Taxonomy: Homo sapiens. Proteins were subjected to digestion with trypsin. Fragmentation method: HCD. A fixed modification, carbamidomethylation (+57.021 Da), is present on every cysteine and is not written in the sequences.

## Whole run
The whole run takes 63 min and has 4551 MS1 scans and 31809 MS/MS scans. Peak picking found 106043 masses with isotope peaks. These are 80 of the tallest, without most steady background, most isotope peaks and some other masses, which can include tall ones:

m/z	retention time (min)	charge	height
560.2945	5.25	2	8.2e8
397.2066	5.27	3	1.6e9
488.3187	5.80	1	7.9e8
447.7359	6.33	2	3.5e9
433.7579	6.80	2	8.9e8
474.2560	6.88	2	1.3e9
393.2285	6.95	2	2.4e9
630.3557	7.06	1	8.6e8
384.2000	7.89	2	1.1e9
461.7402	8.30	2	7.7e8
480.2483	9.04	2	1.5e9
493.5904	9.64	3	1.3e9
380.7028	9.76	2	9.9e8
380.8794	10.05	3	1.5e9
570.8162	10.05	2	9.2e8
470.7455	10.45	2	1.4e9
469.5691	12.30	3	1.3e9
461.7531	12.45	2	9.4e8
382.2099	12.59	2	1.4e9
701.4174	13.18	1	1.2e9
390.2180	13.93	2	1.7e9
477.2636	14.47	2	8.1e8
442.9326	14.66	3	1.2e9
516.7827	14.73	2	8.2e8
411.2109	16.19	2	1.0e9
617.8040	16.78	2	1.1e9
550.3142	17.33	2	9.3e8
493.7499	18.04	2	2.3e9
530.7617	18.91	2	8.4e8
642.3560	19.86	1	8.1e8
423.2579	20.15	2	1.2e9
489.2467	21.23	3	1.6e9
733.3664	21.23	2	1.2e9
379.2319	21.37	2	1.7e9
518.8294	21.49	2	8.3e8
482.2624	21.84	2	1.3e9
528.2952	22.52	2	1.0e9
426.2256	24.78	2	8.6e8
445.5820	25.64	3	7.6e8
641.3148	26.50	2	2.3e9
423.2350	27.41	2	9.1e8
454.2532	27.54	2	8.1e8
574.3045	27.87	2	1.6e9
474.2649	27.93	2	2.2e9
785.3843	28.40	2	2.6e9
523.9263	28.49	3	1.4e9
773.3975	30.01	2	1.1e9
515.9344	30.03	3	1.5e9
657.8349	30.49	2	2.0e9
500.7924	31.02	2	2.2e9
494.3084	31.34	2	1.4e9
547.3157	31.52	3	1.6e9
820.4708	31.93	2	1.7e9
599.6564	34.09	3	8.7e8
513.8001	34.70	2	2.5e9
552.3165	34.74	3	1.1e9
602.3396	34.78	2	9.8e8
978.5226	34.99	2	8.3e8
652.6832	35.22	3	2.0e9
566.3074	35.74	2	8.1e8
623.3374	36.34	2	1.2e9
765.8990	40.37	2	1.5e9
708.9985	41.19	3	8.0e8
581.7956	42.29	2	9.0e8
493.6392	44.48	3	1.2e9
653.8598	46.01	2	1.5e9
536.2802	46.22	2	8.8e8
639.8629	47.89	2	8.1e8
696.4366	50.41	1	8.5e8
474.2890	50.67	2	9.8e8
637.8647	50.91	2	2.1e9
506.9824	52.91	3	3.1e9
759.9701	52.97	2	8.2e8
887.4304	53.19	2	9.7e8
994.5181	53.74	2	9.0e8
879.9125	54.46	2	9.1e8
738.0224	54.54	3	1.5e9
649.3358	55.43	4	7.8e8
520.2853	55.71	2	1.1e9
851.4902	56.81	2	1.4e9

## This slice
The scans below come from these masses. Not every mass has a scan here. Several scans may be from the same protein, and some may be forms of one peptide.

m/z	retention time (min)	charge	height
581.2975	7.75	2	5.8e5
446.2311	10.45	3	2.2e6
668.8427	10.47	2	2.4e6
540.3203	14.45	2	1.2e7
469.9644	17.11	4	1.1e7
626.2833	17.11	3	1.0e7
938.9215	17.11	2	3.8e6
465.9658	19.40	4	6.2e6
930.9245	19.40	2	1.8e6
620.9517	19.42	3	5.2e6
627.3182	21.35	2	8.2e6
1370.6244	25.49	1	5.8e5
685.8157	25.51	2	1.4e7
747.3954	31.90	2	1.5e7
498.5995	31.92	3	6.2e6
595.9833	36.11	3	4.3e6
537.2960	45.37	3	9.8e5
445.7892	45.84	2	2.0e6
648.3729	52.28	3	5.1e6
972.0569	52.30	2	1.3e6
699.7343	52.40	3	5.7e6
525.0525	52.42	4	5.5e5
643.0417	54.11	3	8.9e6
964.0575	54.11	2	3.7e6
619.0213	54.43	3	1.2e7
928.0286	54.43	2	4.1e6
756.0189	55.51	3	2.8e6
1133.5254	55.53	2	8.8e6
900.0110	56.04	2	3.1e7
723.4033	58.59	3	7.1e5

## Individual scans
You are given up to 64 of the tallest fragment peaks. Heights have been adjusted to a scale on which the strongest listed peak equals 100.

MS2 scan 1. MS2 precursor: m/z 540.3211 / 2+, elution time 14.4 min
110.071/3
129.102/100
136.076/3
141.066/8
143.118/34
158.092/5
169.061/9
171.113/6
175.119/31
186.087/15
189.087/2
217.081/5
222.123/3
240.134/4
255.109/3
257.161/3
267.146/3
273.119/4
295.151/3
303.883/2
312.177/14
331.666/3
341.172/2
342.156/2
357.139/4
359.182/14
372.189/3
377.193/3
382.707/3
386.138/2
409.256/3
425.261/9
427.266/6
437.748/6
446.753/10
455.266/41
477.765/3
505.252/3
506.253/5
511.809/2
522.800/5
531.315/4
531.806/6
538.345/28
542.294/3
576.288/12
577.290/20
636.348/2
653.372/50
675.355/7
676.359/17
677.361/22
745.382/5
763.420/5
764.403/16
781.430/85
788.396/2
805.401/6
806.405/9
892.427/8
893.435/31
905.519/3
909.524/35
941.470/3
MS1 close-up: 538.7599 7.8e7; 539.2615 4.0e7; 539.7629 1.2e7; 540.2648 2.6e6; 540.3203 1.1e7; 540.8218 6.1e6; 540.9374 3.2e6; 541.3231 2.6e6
Ranking:
#1 GIKQDLIHR (99%)
From: SAP domain-containing ribonucleoprotein (SARNP, P82979)
Marked peaks: 110.071 [imm H]; 143.118 [a(2)]; 158.092 [y(1)-NH3]; 171.113 [b(2)]; 175.119 [y(1)]; 257.161 [internal KQ]; 295.151 [y(2)-NH3]; 312.177 [y(2)]; 372.189 [internal KQD]; 382.707 [y(6)-NH3 2+]; 409.256 [b(4)-H2O]; 425.261 [y(3)]; 427.266 [b(4)]; 446.753 [y(7)-NH3 2+]; 455.266 [y(7) 2+]; 511.809 [y(8) 2+]; 531.315 [precursor-H2O 2+]; 531.806 [precursor-NH3 2+]; 538.345 [y(4)]; 542.294 [b(5)]; 636.348 [y(5)-NH3]; 653.372 [y(5)]; 763.420 [y(6)-H2O]; 764.403 [y(6)-NH3]; 781.430 [y(6)]; 905.519 [b(8)]; 909.524 [y(7)]

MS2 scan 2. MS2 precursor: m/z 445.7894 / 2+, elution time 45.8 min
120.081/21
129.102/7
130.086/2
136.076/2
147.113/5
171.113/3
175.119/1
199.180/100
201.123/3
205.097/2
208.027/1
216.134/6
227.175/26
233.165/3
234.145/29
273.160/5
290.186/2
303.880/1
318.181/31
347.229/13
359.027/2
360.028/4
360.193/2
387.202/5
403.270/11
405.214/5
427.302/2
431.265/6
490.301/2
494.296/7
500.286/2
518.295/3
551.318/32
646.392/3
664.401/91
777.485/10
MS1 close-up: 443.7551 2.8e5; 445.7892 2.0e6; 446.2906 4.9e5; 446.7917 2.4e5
Ranking:
#1 LIIGFISK (99%)
From: Signal transducer and activator of transcription 6 (STAT6, P42226)
Marked peaks: 120.081 [imm F]; 129.102 [y(1)-H2O]; 130.086 [y(1)-NH3]; 147.113 [y(1)]; 171.113 [internal IG]; 199.180 [a(2)]; 201.123 [internal IS]; 205.097 [internal GF]; 216.134 [y(2)-H2O]; 227.175 [b(2)]; 234.145 [y(2)]; 318.181 [internal IGF]; 347.229 [y(3)]; 405.214 [internal GFIS]; 431.265 [internal IIGF]; 494.296 [y(4)]; 551.318 [y(5)]; 646.392 [y(6)-H2O]; 664.401 [y(6)]; 777.485 [y(7)]

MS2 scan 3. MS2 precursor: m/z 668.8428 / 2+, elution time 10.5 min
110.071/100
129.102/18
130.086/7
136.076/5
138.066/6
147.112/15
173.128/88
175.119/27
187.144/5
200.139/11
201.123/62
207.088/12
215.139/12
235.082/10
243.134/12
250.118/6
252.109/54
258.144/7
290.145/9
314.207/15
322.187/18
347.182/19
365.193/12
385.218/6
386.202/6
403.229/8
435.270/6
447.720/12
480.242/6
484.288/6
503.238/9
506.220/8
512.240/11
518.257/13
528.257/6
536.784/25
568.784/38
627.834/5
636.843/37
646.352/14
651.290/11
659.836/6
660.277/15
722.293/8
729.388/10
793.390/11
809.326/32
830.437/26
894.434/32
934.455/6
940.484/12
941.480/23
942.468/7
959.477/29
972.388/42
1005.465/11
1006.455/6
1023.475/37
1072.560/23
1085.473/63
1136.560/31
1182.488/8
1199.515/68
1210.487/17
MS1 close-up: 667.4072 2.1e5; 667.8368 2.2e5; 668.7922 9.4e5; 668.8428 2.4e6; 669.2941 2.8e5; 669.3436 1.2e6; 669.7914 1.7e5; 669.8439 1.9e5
Ranking:
#1 SIIETM[Oxidation]KDQQK (99%)
From: SH3 domain-containing kinase-binding protein 1 (SH3KBP1, Q96B97)
Marked peaks: 129.102 [y(1)-H2O]; 130.086 [y(1)-NH3]; 147.112 [y(1)]; 173.128 [a(2)]; 201.123 [b(2)]; 258.144 [y(2)-NH3]; 314.207 [b(3)]; 385.218 [y(3)-H2O]; 386.202 [y(3)-NH3]; 403.229 [y(3)]; 447.720 [y(7) 2+]; 480.242 [y(8)-CH4SO 2+]; 503.238 [y(8)-H2O 2+]; 512.240 [y(8) 2+]; 518.257 [y(4)]; 536.784 [y(9)-CH4SO 2+]; 568.784 [y(9) 2+]; 636.843 [precursor-CH4SO 2+]; 646.352 [y(5)]; 659.836 [precursor-H2O 2+]; 729.388 [y(6)-CH4SO]; 793.390 [y(6)]; 830.437 [y(7)-CH4SO]; 894.434 [y(7)]; 934.455 [b(8)]; 959.477 [y(8)-CH4SO]; 1005.465 [y(8)-H2O]; 1006.455 [y(8)-NH3]; 1023.475 [y(8)]; 1072.560 [y(9)-CH4SO]; 1136.560 [y(9)]
Probable co-eluting peptide: HNLYSSESEDR (2+), giving 175.119 [y(1)]; 252.109 [b(2)]; 290.145 [y(2)]; 365.193 [b(3)]; 506.220 [y(4)]; 528.257 [b(4)]; 722.293 [y(6)]; 809.326 [y(7)]; 972.388 [y(8)]; 1085.473 [y(9)]; 1199.515 [y(10)]

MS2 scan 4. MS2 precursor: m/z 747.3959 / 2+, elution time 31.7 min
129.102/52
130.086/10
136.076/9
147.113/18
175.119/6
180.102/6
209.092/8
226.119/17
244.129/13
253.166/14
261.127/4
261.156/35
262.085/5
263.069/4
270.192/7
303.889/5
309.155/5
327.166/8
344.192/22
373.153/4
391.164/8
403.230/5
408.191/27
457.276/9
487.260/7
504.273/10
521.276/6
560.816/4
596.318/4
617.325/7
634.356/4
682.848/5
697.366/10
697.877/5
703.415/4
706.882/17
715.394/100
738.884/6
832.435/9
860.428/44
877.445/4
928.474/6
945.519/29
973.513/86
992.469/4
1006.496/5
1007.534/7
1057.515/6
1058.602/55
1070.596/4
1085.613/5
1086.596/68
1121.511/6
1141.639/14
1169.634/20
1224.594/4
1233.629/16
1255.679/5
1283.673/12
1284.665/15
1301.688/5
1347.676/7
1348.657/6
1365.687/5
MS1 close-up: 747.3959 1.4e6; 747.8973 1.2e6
Ranking:
#1 IRYYTYLIM[Oxidation]NK (99%)
From: Complement C3 (C3, P01024)
Marked peaks: 129.102 [y(1)-H2O]; 130.086 [y(1)-NH3]; 136.076 [imm Y]; 147.113 [y(1)]; 244.129 [y(2)-NH3]; 253.166 [b(2)-NH3]; 261.127 [internal IM[Oxidation]]; 261.156 [y(2)]; 262.085 [internal M[Oxidation]N]; 270.192 [b(2)]; 344.192 [y(3)-CH4SO]; 391.164 [y(3)-NH3]; 408.191 [y(3)]; 457.276 [y(4)-CH4SO]; 487.260 [b(7) 2+]; 521.276 [y(4)]; 596.318 [b(4)]; 617.325 [b(9) 2+]; 634.356 [y(5)]; 697.366 [b(5)]; 715.394 [precursor-CH4SO 2+]; 738.884 [precursor-NH3 2+]; 832.435 [a(6)]; 860.428 [b(6)]; 945.519 [a(7)]; 973.513 [b(7)]; 1058.602 [a(8)]; 1086.596 [b(8)]; 1169.634 [b(9)-CH4SO]; 1224.594 [y(9)]; 1233.629 [b(9)]; 1283.673 [b(10)-CH4SO]; 1347.676 [b(10)]
Probable co-eluting peptide: TKHRLQNEIEDLM[Oxidation]VDVER (3+), giving 175.119 [y(1)]; 403.230 [y(3)]; 877.445 [y(7)]; 992.469 [y(8)]; 1007.534 [b(8)]; 1121.511 [y(9)]

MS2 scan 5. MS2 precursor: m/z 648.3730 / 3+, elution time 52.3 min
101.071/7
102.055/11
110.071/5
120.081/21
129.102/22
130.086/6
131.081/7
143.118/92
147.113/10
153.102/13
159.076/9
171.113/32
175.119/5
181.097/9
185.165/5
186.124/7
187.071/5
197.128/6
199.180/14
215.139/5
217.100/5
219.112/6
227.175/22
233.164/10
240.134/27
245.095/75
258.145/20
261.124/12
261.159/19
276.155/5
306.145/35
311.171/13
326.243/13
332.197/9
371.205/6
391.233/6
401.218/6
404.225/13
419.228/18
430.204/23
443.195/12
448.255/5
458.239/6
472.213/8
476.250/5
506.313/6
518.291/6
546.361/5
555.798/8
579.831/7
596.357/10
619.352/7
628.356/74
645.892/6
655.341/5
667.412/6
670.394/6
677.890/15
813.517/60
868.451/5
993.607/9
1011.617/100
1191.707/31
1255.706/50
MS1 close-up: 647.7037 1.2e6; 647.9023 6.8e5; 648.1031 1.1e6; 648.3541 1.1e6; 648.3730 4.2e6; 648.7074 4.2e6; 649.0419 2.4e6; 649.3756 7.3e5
Ranking:
#1 GISAFLVPM[Oxidation]PTPGLTLGKK (99%)
From: Short-chain specific acyl-CoA dehydrogenase, mitochondrial (ACADS, P16219)
Marked peaks: 120.081 [imm F]; 129.102 [y(1)-H2O]; 130.086 [y(1)-NH3]; 131.081 [internal SA-CO]; 143.118 [a(2)]; 147.113 [y(1)]; 153.102 [b(2)-H2O]; 159.076 [internal SA]; 171.113 [b(2)]; 186.124 [internal GK]; 197.128 [internal VP]; 215.139 [internal LT]; 217.100 [internal PM[Oxidation]-CO]; 219.112 [internal AF]; 233.164 [internal FL-CO]; 240.134 [b(3)-H2O]; 245.095 [internal PM[Oxidation]]; 258.145 [b(3)]; 261.159 [internal FL]; 306.145 [internal SAF]; 311.171 [b(4)-H2O]; 332.197 [internal AFL]; 419.228 [internal ISAF]; 443.195 [internal PM[Oxidation]PT]; 448.255 [a(5)]; 458.239 [b(5)-H2O]; 476.250 [b(5)]; 506.313 [y(10) 2+]; 546.361 [y(5)]; 579.831 [y(11) 2+]; 596.357 [y(12)-CH4SO 2+]; 619.352 [y(12)-H2O 2+]; 628.356 [y(12) 2+]; 645.892 [y(13)-CH4SO 2+]; 670.394 [b(7)-H2O]; 677.890 [y(13) 2+]; 813.517 [y(8)]; 993.607 [y(10)-H2O]; 1011.617 [y(10)]; 1191.707 [y(12)-CH4SO]; 1255.706 [y(12)]

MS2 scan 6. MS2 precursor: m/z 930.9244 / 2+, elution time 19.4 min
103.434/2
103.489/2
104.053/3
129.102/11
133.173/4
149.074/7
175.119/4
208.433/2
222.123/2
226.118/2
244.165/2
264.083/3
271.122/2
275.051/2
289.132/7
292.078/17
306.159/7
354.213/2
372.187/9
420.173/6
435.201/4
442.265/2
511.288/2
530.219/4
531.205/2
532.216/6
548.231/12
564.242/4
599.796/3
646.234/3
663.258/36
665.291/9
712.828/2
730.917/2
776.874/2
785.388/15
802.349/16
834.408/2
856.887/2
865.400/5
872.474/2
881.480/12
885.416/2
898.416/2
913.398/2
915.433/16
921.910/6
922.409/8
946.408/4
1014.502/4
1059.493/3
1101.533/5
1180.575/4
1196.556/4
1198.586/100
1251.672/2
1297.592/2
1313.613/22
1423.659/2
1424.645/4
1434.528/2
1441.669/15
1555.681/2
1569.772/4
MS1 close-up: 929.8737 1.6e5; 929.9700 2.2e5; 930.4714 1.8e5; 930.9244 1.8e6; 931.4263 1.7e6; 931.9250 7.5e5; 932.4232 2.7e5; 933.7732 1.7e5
Ranking:
#1 MCKQDPSVLHTEEMR (99%)
From: Putative protein FAM10A5 (ST13P5, Q8NFI4) (or a close relative)
Marked peaks: 104.053 [imm M]; 175.119 [y(1)]; 264.083 [a(2)]; 289.132 [y(2)-NH3]; 292.078 [b(2)]; 306.159 [y(2)]; 372.187 [internal KQD]; 420.173 [b(3)]; 435.201 [y(3)]; 530.219 [b(4)-H2O]; 531.205 [b(4)-NH3]; 532.216 [internal CKQD]; 548.231 [b(4)]; 564.242 [y(4)]; 599.796 [y(10) 2+]; 646.234 [b(5)-NH3]; 663.258 [b(5)]; 665.291 [y(5)]; 712.828 [y(12)-NH3 2+]; 776.874 [y(13)-NH3 2+]; 785.388 [y(13) 2+]; 802.349 [y(6)]; 856.887 [y(14)-NH3 2+]; 865.400 [y(14) 2+]; 915.433 [y(7)]; 921.910 [precursor-H2O 2+]; 922.409 [precursor-NH3 2+]; 946.408 [b(8)]; 1014.502 [y(8)]; 1059.493 [b(9)]; 1101.533 [y(9)]; 1180.575 [y(10)-H2O]; 1196.556 [b(10)]; 1198.586 [y(10)]; 1297.592 [b(11)]; 1313.613 [y(11)]; 1423.659 [y(12)-H2O]; 1424.645 [y(12)-NH3]; 1441.669 [y(12)]; 1555.681 [b(13)]; 1569.772 [y(13)]

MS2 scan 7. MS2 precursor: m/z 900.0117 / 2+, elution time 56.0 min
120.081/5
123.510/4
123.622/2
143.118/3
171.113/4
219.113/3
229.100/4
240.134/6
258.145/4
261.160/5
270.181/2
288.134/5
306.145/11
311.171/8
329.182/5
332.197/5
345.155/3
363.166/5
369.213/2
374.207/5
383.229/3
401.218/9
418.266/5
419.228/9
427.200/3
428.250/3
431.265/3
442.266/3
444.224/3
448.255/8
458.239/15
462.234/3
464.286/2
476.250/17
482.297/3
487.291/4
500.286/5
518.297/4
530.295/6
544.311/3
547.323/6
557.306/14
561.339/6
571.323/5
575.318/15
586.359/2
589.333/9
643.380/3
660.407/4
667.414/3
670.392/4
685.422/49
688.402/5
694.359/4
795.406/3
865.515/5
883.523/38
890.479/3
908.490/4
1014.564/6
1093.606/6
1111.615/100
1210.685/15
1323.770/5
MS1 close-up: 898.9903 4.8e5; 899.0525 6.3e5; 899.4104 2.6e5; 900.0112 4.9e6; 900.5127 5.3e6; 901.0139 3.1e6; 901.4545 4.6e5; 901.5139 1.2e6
Against scan 5, the neutral mass is about 144.09 Da lighter. The peaks in common include scan 5's b(2), b(3) and b(5). Shifted by that mass: that scan's y(12) to 1111.615 (y(11) here).
Ranking:
#1 GISAFLVPMPTPGLTLGK (99%)
From: Short-chain specific acyl-CoA dehydrogenase, mitochondrial (ACADS, P16219)
Marked peaks: 120.081 [imm F]; 143.118 [a(2)]; 171.113 [b(2)]; 219.113 [internal AF]; 229.100 [internal PM]; 240.134 [b(3)-H2O]; 258.145 [b(3)]; 261.160 [internal FL]; 288.134 [internal SAF-H2O]; 306.145 [internal SAF]; 311.171 [b(4)-H2O]; 329.182 [b(4)]; 332.197 [internal AFL]; 369.213 [internal TPGL]; 418.266 [y(4)]; 419.228 [internal ISAF]; 427.200 [internal PMPT]; 431.265 [internal AFLV]; 442.266 [y(9) 2+]; 448.255 [a(5)]; 458.239 [b(5)-H2O]; 476.250 [b(5)]; 482.297 [internal PGLTL]; 561.339 [a(6)]; 571.323 [b(6)-H2O]; 589.333 [b(6)]; 660.407 [a(7)]; 667.414 [y(7)-H2O]; 670.392 [b(7)-H2O]; 685.422 [y(7)]; 688.402 [b(7)]; 865.515 [y(9)-H2O]; 883.523 [y(9)]; 1014.564 [y(10)]; 1093.606 [y(11)-H2O]; 1111.615 [y(11)]; 1210.685 [y(12)]; 1323.770 [y(13)]

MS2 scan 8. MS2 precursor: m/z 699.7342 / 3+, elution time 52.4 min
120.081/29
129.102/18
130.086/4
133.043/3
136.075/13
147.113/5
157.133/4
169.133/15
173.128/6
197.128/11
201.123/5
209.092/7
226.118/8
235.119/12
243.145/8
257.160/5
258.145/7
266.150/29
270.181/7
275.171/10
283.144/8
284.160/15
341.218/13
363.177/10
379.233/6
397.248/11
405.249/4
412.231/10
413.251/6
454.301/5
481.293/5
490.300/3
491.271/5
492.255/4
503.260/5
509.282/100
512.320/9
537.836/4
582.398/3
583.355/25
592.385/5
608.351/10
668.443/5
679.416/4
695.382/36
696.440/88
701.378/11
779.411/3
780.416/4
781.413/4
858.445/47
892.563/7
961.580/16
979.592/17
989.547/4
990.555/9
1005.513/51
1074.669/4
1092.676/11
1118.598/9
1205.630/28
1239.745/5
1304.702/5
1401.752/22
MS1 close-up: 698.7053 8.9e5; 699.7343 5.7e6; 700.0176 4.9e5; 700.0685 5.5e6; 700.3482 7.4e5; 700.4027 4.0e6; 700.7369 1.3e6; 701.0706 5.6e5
Ranking:
#1 NKGLVAIPVSIFYSVPHQK (98%)
From: Kynurenine--oxoglutarate transaminase 1 (KYAT1, Q16773)
Marked peaks: 120.081 [imm F]; 129.102 [y(1)-H2O]; 130.086 [y(1)-NH3]; 136.075 [imm Y]; 147.113 [y(1)]; 169.133 [internal PV-CO]; 173.128 [internal SI-CO]; 197.128 [internal PV]; 201.123 [internal SI]; 226.118 [b(2)-NH3]; 235.119 [internal PH]; 243.145 [b(2)]; 257.160 [y(2)-H2O]; 258.145 [y(2)-NH3]; 266.150 [internal PVS-H2O]; 270.181 [internal GLV]; 275.171 [y(2)]; 284.160 [internal PVS]; 341.218 [internal GLVA]; 363.177 [internal PHQ]; 397.248 [b(8) 2+]; 412.231 [y(3)]; 413.251 [b(4)]; 481.293 [b(10)-H2O 2+]; 490.300 [b(10) 2+]; 491.271 [y(4)-H2O]; 492.255 [y(4)-NH3]; 503.260 [y(8) 2+]; 509.282 [y(4)]; 512.320 [b(5)]; 537.836 [b(11)-H2O 2+]; 583.355 [b(6)]; 608.351 [y(5)]; 668.443 [a(7)]; 679.416 [b(7)-NH3]; 695.382 [y(6)]; 696.440 [b(7)]; 701.378 [y(12) 2+]; 858.445 [y(7)]; 892.563 [b(9)]; 961.580 [b(10)-H2O]; 979.592 [b(10)]; 1005.513 [y(8)]; 1074.669 [b(11)-H2O]; 1092.676 [b(11)]; 1118.598 [y(9)]; 1205.630 [y(10)]; 1239.745 [b(12)]; 1304.702 [y(11)]; 1401.752 [y(12)]

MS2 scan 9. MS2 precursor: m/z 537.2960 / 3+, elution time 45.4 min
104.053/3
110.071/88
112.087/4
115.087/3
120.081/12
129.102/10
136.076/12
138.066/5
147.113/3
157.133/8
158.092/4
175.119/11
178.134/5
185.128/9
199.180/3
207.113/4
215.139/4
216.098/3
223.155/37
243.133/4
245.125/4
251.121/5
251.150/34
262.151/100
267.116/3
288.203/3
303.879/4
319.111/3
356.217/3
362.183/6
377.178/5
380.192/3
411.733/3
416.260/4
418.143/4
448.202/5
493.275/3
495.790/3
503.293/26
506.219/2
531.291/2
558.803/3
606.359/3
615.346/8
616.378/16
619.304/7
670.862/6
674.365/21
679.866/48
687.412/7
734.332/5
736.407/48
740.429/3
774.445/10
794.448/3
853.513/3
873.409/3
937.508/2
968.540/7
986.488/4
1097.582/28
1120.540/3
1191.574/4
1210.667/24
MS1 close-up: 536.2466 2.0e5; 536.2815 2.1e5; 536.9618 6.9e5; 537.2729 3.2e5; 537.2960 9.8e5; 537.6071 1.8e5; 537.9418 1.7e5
Ranking:
#1 HLELLLRDLEDSR isolated at M+1 (99%)
From: NLR family member X1 (NLRX1, Q86UT6)
Marked peaks: 110.071 [imm H]; 112.087 [imm R-NH3]; 158.092 [y(1)-NH3]; 175.119 [y(1)]; 215.139 [internal LE-CO]; 223.155 [a(2)]; 243.133 [internal LE]; 245.125 [y(2)-NH3]; 251.150 [b(2)]; 262.151 [y(2)]; 356.217 [internal LEL]; 362.183 [b(3)-H2O]; 377.178 [y(3)]; 380.192 [b(3)]; 493.275 [b(4)]; 495.790 [b(8) 2+]; 506.219 [y(4)]; 558.803 [y(9) 2+]; 606.359 [b(5)]; 615.346 [y(10) 2+]; 619.304 [y(5)]; 670.862 [y(11)-H2O 2+]; 674.365 [b(11) 2+]; 679.866 [y(11) 2+]; 734.332 [y(6)]; 736.407 [y(12) 2+]; 873.409 [y(7)-NH3]; 986.488 [y(8)-NH3]

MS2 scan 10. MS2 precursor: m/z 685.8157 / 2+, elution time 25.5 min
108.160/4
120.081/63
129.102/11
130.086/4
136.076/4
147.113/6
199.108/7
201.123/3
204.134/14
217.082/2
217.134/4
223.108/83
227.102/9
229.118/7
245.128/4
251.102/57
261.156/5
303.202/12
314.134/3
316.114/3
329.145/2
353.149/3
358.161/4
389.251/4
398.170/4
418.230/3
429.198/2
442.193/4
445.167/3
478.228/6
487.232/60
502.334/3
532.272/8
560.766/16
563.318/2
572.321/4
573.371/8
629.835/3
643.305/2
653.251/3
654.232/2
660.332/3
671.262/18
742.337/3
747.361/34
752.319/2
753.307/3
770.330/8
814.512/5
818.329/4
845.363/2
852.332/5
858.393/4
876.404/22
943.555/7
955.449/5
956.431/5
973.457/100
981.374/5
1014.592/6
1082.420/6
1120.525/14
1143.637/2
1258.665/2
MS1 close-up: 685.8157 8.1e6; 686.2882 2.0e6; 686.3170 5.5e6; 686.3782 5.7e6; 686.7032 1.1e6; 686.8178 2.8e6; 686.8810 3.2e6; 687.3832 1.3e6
Ranking:
#1 SYFPESQNDVGK (99%)
From: Ankyrin-3 (ANK3, Q12955)
Marked peaks: 120.081 [imm F]; 129.102 [y(1)-H2O]; 130.086 [y(1)-NH3]; 136.076 [imm Y]; 147.113 [y(1)]; 199.108 [internal PE-CO]; 204.134 [y(2)]; 217.082 [internal ES]; 217.134 [internal FP-CO]; 223.108 [a(2)]; 227.102 [internal PE]; 245.128 [internal FP]; 251.102 [b(2)]; 303.202 [y(3)]; 314.134 [internal PES]; 329.145 [internal NDV]; 398.170 [b(3)]; 418.230 [y(4)]; 442.193 [internal PESQ]; 445.167 [internal SQND]; 478.228 [y(9)-H2O 2+]; 487.232 [y(9) 2+]; 532.272 [y(5)]; 560.766 [y(10) 2+]; 643.305 [y(6)-NH3]; 660.332 [y(6)]; 671.262 [internal PESQND]; 747.361 [y(7)]; 858.393 [y(8)-H2O]; 876.404 [y(8)]; 955.449 [y(9)-H2O]; 956.431 [y(9)-NH3]; 973.457 [y(9)]; 1120.525 [y(10)]
Probable co-eluting peptide: LDEAEQLALKGGK (2+), giving 229.118 [b(2)]; 261.156 [y(3)]; 358.161 [b(3)]; 389.251 [y(4)]; 429.198 [b(4)]; 502.334 [y(5)]; 573.371 [y(6)]; 814.512 [y(8)]; 943.555 [y(9)]; 1014.592 [y(10)]; 1143.637 [y(11)]; 1258.665 [y(12)]

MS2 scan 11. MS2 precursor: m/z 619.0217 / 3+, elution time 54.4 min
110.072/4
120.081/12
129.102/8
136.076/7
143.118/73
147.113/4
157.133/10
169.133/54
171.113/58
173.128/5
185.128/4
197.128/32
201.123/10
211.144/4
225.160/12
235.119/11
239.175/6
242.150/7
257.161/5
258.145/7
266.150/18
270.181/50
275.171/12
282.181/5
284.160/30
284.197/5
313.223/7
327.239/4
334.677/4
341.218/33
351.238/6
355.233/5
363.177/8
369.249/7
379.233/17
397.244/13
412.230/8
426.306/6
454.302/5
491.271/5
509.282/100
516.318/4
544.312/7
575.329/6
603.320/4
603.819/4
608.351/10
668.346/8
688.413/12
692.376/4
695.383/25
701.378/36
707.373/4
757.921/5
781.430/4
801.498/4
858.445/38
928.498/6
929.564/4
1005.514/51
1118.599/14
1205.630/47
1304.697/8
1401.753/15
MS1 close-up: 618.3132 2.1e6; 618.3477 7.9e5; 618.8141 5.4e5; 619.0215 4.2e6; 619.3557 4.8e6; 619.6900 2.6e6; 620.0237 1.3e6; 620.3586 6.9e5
Relative to scan 8, this peptide measures about 242.14 Da lighter. The peaks in common include that scan's y(6), y(7), y(8), y(9), y(10), y(11), y(12) and y(12) 2+. Moved by the same mass: scan 8's b(4) to 171.113 (b(2) here), b(5) to 270.181 (b(3) here), b(6) to 341.218 (b(4) here), b(7) to 454.302 (b(5) here).
Ranking:
#1 GLVAIPVSIFYSVPHQK (99%)
From: Kynurenine--oxoglutarate transaminase 1 (KYAT1, Q16773)
Marked peaks: 110.072 [imm H]; 120.081 [imm F]; 129.102 [y(1)-H2O]; 136.076 [imm Y]; 143.118 [a(2)]; 147.113 [y(1)]; 157.133 [internal AI-CO]; 169.133 [internal PV-CO]; 171.113 [b(2)]; 173.128 [internal SI-CO]; 185.128 [internal AI]; 197.128 [internal PV]; 201.123 [internal SI]; 211.144 [internal IP]; 235.119 [internal PH]; 257.161 [y(2)-H2O]; 258.145 [y(2)-NH3]; 266.150 [internal PVS-H2O]; 270.181 [b(3)]; 275.171 [y(2)]; 282.181 [internal AIP]; 284.160 [internal PVS]; 284.197 [internal LVA]; 313.223 [a(4)]; 341.218 [b(4)]; 363.177 [internal PHQ]; 397.244 [internal IPVS]; 412.230 [y(3)]; 426.306 [a(5)]; 454.302 [b(5)]; 491.271 [y(4)-H2O]; 509.282 [y(4)]; 544.312 [internal PVSIF]; 603.320 [y(10) 2+]; 603.819 [y(10) 2+ iso1]; 608.351 [y(5)]; 692.376 [y(12)-H2O 2+]; 695.383 [y(6)]; 701.378 [y(12) 2+]; 707.373 [internal PVSIFY]; 757.921 [y(13) 2+]; 858.445 [y(7)]; 1005.514 [y(8)]; 1118.599 [y(9)]; 1205.630 [y(10)]; 1304.697 [y(11)]; 1401.753 [y(12)]

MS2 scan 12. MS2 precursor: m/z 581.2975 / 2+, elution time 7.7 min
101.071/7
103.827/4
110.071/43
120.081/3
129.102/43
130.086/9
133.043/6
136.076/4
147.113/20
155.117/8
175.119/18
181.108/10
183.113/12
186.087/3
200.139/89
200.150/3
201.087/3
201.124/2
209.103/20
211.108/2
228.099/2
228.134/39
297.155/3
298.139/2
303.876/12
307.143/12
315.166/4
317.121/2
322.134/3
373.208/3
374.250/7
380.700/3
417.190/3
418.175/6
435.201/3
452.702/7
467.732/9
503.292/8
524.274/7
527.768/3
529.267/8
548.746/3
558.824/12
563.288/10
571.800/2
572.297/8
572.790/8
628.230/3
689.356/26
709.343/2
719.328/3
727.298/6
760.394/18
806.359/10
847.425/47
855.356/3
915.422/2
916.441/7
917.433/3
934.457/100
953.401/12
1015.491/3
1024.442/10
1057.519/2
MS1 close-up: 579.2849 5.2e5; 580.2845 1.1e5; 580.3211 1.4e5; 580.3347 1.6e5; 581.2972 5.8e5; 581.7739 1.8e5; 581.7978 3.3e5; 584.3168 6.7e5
Ranking:
#1 NLSSAGEEARK (99%)
From: Plakophilin-4 (PKP4, Q99569)
Marked peaks: 129.102 [y(1)-H2O]; 130.086 [y(1)-NH3]; 147.113 [y(1)]; 183.113 [internal LS-H2O]; 200.139 [a(2)]; 201.087 [internal EA]; 201.124 [internal LS]; 211.108 [b(2)-NH3]; 228.134 [b(2)]; 297.155 [b(3)-H2O]; 298.139 [b(3)-NH3]; 315.166 [b(3)]; 374.250 [y(3)]; 380.700 [y(7) 2+]; 467.732 [y(9) 2+]; 503.292 [y(4)]; 524.274 [y(10) 2+]; 689.356 [y(6)]; 760.394 [y(7)]; 847.425 [y(8)]; 916.441 [y(9)-H2O]; 917.433 [y(9)-NH3]; 934.457 [y(9)]

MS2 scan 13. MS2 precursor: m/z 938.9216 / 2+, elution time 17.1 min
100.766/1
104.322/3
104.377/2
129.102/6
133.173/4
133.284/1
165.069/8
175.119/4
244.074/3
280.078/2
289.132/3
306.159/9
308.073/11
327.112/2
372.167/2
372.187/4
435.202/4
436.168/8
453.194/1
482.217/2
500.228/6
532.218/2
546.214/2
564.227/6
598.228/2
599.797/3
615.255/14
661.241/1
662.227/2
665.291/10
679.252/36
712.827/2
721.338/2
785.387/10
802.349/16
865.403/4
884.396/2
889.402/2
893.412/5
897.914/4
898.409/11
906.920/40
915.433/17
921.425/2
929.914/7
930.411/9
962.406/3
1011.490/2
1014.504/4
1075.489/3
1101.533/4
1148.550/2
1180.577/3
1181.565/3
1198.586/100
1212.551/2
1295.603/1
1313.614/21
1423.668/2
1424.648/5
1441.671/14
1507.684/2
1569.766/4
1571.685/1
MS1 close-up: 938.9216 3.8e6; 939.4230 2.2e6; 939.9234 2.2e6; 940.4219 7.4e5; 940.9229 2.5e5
Compared with scan 6, the neutral mass is about 15.99 Da heavier. Shared peaks include scan 6's y(8), y(9), y(10), y(10) 2+, y(12), y(13), y(13) 2+ and y(14) 2+. Shifted by that mass: scan 6's b(2) to 308.073, b(3) to 436.168, b(4) to 564.227, b(5) to 679.252, b(8) to 962.406.
Ranking:
#1 M[Oxidation]CKQDPSVLHTEEMR (99%)
From: Putative protein FAM10A5 (ST13P5, Q8NFI4) (or a close relative)
Marked peaks: 175.119 [y(1)]; 244.074 [b(2)-CH4SO]; 280.078 [a(2)]; 289.132 [y(2)-NH3]; 306.159 [y(2)]; 308.073 [b(2)]; 372.167 [b(3)-CH4SO]; 372.187 [internal KQD]; 435.202 [y(3)]; 436.168 [b(3)]; 500.228 [b(4)-CH4SO]; 532.218 [internal CKQD]; 546.214 [b(4)-H2O]; 564.227 [b(4)]; 599.797 [y(10) 2+]; 615.255 [b(5)-CH4SO]; 661.241 [b(5)-H2O]; 662.227 [b(5)-NH3]; 665.291 [y(5)]; 679.252 [b(5)]; 721.338 [y(12) 2+]; 785.387 [y(13) 2+]; 802.349 [y(6)]; 865.403 [y(14) 2+]; 898.409 [y(7)-NH3]; 906.920 [precursor-CH4SO 2+]; 915.433 [y(7)]; 929.914 [precursor-H2O 2+]; 930.411 [precursor-NH3 2+]; 962.406 [b(8)]; 1011.490 [b(9)-CH4SO]; 1014.504 [y(8)]; 1075.489 [b(9)]; 1101.533 [y(9)]; 1148.550 [b(10)-CH4SO]; 1180.577 [y(10)-H2O]; 1181.565 [y(10)-NH3]; 1198.586 [y(10)]; 1212.551 [b(10)]; 1423.668 [y(12)-H2O]; 1441.671 [y(12)]; 1507.684 [b(13)-CH4SO]; 1569.766 [y(13)]; 1571.685 [b(13)]

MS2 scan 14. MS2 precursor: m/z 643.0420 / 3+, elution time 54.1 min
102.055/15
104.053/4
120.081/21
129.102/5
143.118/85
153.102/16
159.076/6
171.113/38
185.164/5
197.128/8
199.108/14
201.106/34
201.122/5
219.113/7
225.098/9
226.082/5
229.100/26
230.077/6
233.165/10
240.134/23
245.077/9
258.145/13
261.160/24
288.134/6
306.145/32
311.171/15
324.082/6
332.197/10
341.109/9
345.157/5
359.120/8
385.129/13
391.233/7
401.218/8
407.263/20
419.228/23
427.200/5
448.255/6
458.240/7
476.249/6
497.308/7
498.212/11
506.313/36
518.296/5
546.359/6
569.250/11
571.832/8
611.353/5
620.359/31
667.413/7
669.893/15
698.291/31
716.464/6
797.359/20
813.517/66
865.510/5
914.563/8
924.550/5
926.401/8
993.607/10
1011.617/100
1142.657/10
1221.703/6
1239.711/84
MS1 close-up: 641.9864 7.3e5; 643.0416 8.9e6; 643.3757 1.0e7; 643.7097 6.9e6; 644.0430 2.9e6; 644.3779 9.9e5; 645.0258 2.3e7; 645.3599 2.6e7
Relative to scan 5, this peptide measures about 15.99 Da lighter. Shared peaks include scan 5's b(2), b(3), b(5), y(5), y(8), y(10) and y(10) 2+. Shifted by that mass, divided by the ion's charge: that scan's y(11) 2+ to 571.832, y(12) to 1239.711, y(12) 2+ to 620.359, y(13) 2+ to 669.893.
Ranking:
#1 GISAFLVPMPTPGLTLGKK (99%)
From: Short-chain specific acyl-CoA dehydrogenase, mitochondrial (ACADS, P16219)
Marked peaks: 104.053 [imm M]; 120.081 [imm F]; 129.102 [y(1)-H2O]; 143.118 [a(2)]; 153.102 [b(2)-H2O]; 159.076 [internal SA]; 171.113 [b(2)]; 197.128 [internal VP]; 199.108 [internal PT]; 201.106 [internal PM-CO]; 201.122 [internal IS]; 219.113 [internal AF]; 229.100 [internal PM]; 233.165 [internal FL-CO]; 240.134 [b(3)-H2O]; 258.145 [b(3)]; 261.160 [internal FL]; 288.134 [internal SAF-H2O]; 306.145 [internal SAF]; 311.171 [b(4)-H2O]; 332.197 [internal AFL]; 407.263 [y(8) 2+]; 419.228 [internal ISAF]; 427.200 [internal PMPT]; 448.255 [a(5)]; 458.240 [b(5)-H2O]; 476.249 [b(5)]; 497.308 [y(10)-H2O 2+]; 506.313 [y(10) 2+]; 546.359 [y(5)]; 571.832 [y(11) 2+]; 611.353 [y(12)-H2O 2+]; 620.359 [y(12) 2+]; 669.893 [y(13) 2+]; 716.464 [y(7)]; 813.517 [y(8)]; 914.563 [y(9)]; 993.607 [y(10)-H2O]; 1011.617 [y(10)]; 1142.657 [y(11)]; 1221.703 [y(12)-H2O]; 1239.711 [y(12)]

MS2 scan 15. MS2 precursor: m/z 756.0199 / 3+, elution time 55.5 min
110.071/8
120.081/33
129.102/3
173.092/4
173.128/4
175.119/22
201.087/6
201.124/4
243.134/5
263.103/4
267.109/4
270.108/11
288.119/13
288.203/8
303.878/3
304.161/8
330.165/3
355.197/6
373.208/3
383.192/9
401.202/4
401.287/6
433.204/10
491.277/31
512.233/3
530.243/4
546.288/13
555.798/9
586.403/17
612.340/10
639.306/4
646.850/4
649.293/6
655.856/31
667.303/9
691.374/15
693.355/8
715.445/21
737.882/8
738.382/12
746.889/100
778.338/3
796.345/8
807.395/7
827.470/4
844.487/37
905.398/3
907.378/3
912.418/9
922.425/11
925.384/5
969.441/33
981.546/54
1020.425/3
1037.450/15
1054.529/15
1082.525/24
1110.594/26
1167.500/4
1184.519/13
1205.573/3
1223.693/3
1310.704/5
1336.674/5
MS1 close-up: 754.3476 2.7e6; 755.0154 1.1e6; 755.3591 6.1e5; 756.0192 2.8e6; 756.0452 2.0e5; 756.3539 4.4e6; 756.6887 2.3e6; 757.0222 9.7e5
Ranking:
#1 [Gln->pyro-Glu]-QLPFRGDDGIFDDNFIEER (99%)
From: Sorting nexin-3 (SNX3, O60493)
Marked peaks: 120.081 [imm F]; 175.119 [y(1)]; 304.161 [y(2)]; 433.204 [y(3)]; 546.288 [y(4)]; 693.355 [y(5)]; 778.338 [b(14)-H2O 2+]; 807.395 [y(6)]; 905.398 [y(7)-NH3]; 912.418 [b(8)]; 922.425 [y(7)]; 969.441 [b(9)]; 1020.425 [y(8)-NH3]; 1037.450 [y(8)]; 1054.529 [a(10)]; 1082.525 [b(10)]; 1167.500 [y(9)-NH3]; 1184.519 [y(9)]

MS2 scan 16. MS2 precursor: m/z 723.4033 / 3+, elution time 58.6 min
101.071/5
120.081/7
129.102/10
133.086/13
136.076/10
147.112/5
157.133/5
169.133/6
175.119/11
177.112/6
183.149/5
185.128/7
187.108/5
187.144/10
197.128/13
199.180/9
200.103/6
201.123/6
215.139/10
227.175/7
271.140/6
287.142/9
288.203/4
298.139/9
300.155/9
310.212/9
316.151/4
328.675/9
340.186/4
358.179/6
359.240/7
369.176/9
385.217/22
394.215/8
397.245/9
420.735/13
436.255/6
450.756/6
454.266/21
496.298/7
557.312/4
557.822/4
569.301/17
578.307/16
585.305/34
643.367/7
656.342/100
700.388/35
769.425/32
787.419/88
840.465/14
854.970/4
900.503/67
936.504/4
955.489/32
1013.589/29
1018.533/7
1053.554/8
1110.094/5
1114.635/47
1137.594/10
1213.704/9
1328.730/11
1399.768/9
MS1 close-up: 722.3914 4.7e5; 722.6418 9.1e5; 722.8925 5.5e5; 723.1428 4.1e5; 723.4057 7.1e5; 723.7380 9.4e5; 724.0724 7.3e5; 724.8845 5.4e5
Ranking: no peptide assigned

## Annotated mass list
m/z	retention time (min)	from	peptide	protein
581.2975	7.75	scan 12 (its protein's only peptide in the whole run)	NLSSAGEEARK	PKP4 (rests on one peptide)
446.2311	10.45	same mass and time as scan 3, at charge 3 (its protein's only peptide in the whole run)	SIIETM[Oxidation]KDQQK	SH3KBP1 (rests on one peptide)
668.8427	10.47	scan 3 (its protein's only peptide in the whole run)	SIIETM[Oxidation]KDQQK	SH3KBP1 (rests on one peptide)
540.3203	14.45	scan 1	GIKQDLIHR	SARNP
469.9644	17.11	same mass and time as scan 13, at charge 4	M[Oxidation]CKQDPSVLHTEEMR	ST13P5 (or a close relative)
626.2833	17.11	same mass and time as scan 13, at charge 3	M[Oxidation]CKQDPSVLHTEEMR	ST13P5 (or a close relative)
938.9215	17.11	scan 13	M[Oxidation]CKQDPSVLHTEEMR	ST13P5 (or a close relative)
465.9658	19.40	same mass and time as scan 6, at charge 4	MCKQDPSVLHTEEMR	ST13P5 (or a close relative)
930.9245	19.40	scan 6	MCKQDPSVLHTEEMR	ST13P5 (or a close relative)
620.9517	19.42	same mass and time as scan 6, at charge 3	MCKQDPSVLHTEEMR	ST13P5 (or a close relative)
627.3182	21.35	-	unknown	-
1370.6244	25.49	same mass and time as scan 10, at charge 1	SYFPESQNDVGK	ANK3
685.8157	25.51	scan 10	SYFPESQNDVGK	ANK3
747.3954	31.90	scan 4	IRYYTYLIM[Oxidation]NK	C3
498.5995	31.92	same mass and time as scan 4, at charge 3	IRYYTYLIM[Oxidation]NK	C3
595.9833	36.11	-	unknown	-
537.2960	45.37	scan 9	HLELLLRDLEDSR isolated at M+1	NLRX1
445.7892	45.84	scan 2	LIIGFISK	STAT6
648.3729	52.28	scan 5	GISAFLVPM[Oxidation]PTPGLTLGKK	ACADS
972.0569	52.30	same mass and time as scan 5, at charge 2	GISAFLVPM[Oxidation]PTPGLTLGKK	ACADS
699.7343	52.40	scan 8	NKGLVAIPVSIFYSVPHQK	KYAT1
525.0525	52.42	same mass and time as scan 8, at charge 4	NKGLVAIPVSIFYSVPHQK	KYAT1
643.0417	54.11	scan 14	GISAFLVPMPTPGLTLGKK	ACADS
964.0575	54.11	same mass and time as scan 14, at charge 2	GISAFLVPMPTPGLTLGKK	ACADS
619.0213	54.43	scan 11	GLVAIPVSIFYSVPHQK	KYAT1
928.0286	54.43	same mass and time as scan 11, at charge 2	GLVAIPVSIFYSVPHQK	KYAT1
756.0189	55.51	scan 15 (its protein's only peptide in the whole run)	[Gln->pyro-Glu]-QLPFRGDDGIFDDNFIEER	SNX3 (rests on one peptide)
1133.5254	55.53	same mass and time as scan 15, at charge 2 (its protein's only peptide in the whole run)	[Gln->pyro-Glu]-QLPFRGDDGIFDDNFIEER	SNX3 (rests on one peptide)
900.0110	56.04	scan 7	GISAFLVPMPTPGLTLGK	ACADS
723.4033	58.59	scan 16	unknown	-

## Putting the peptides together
- Scans 5, 7 and 14: 2 peptides of Short-chain specific acyl-CoA dehydrogenase, mitochondrial (ACADS, P16219). These scans cover residues 209-227 of its 412 residues.
- Scans 8 and 11: 2 peptides of Kynurenine--oxoglutarate transaminase 1 (KYAT1, Q16773). These scans cover residues 373-391 of its 422 residues.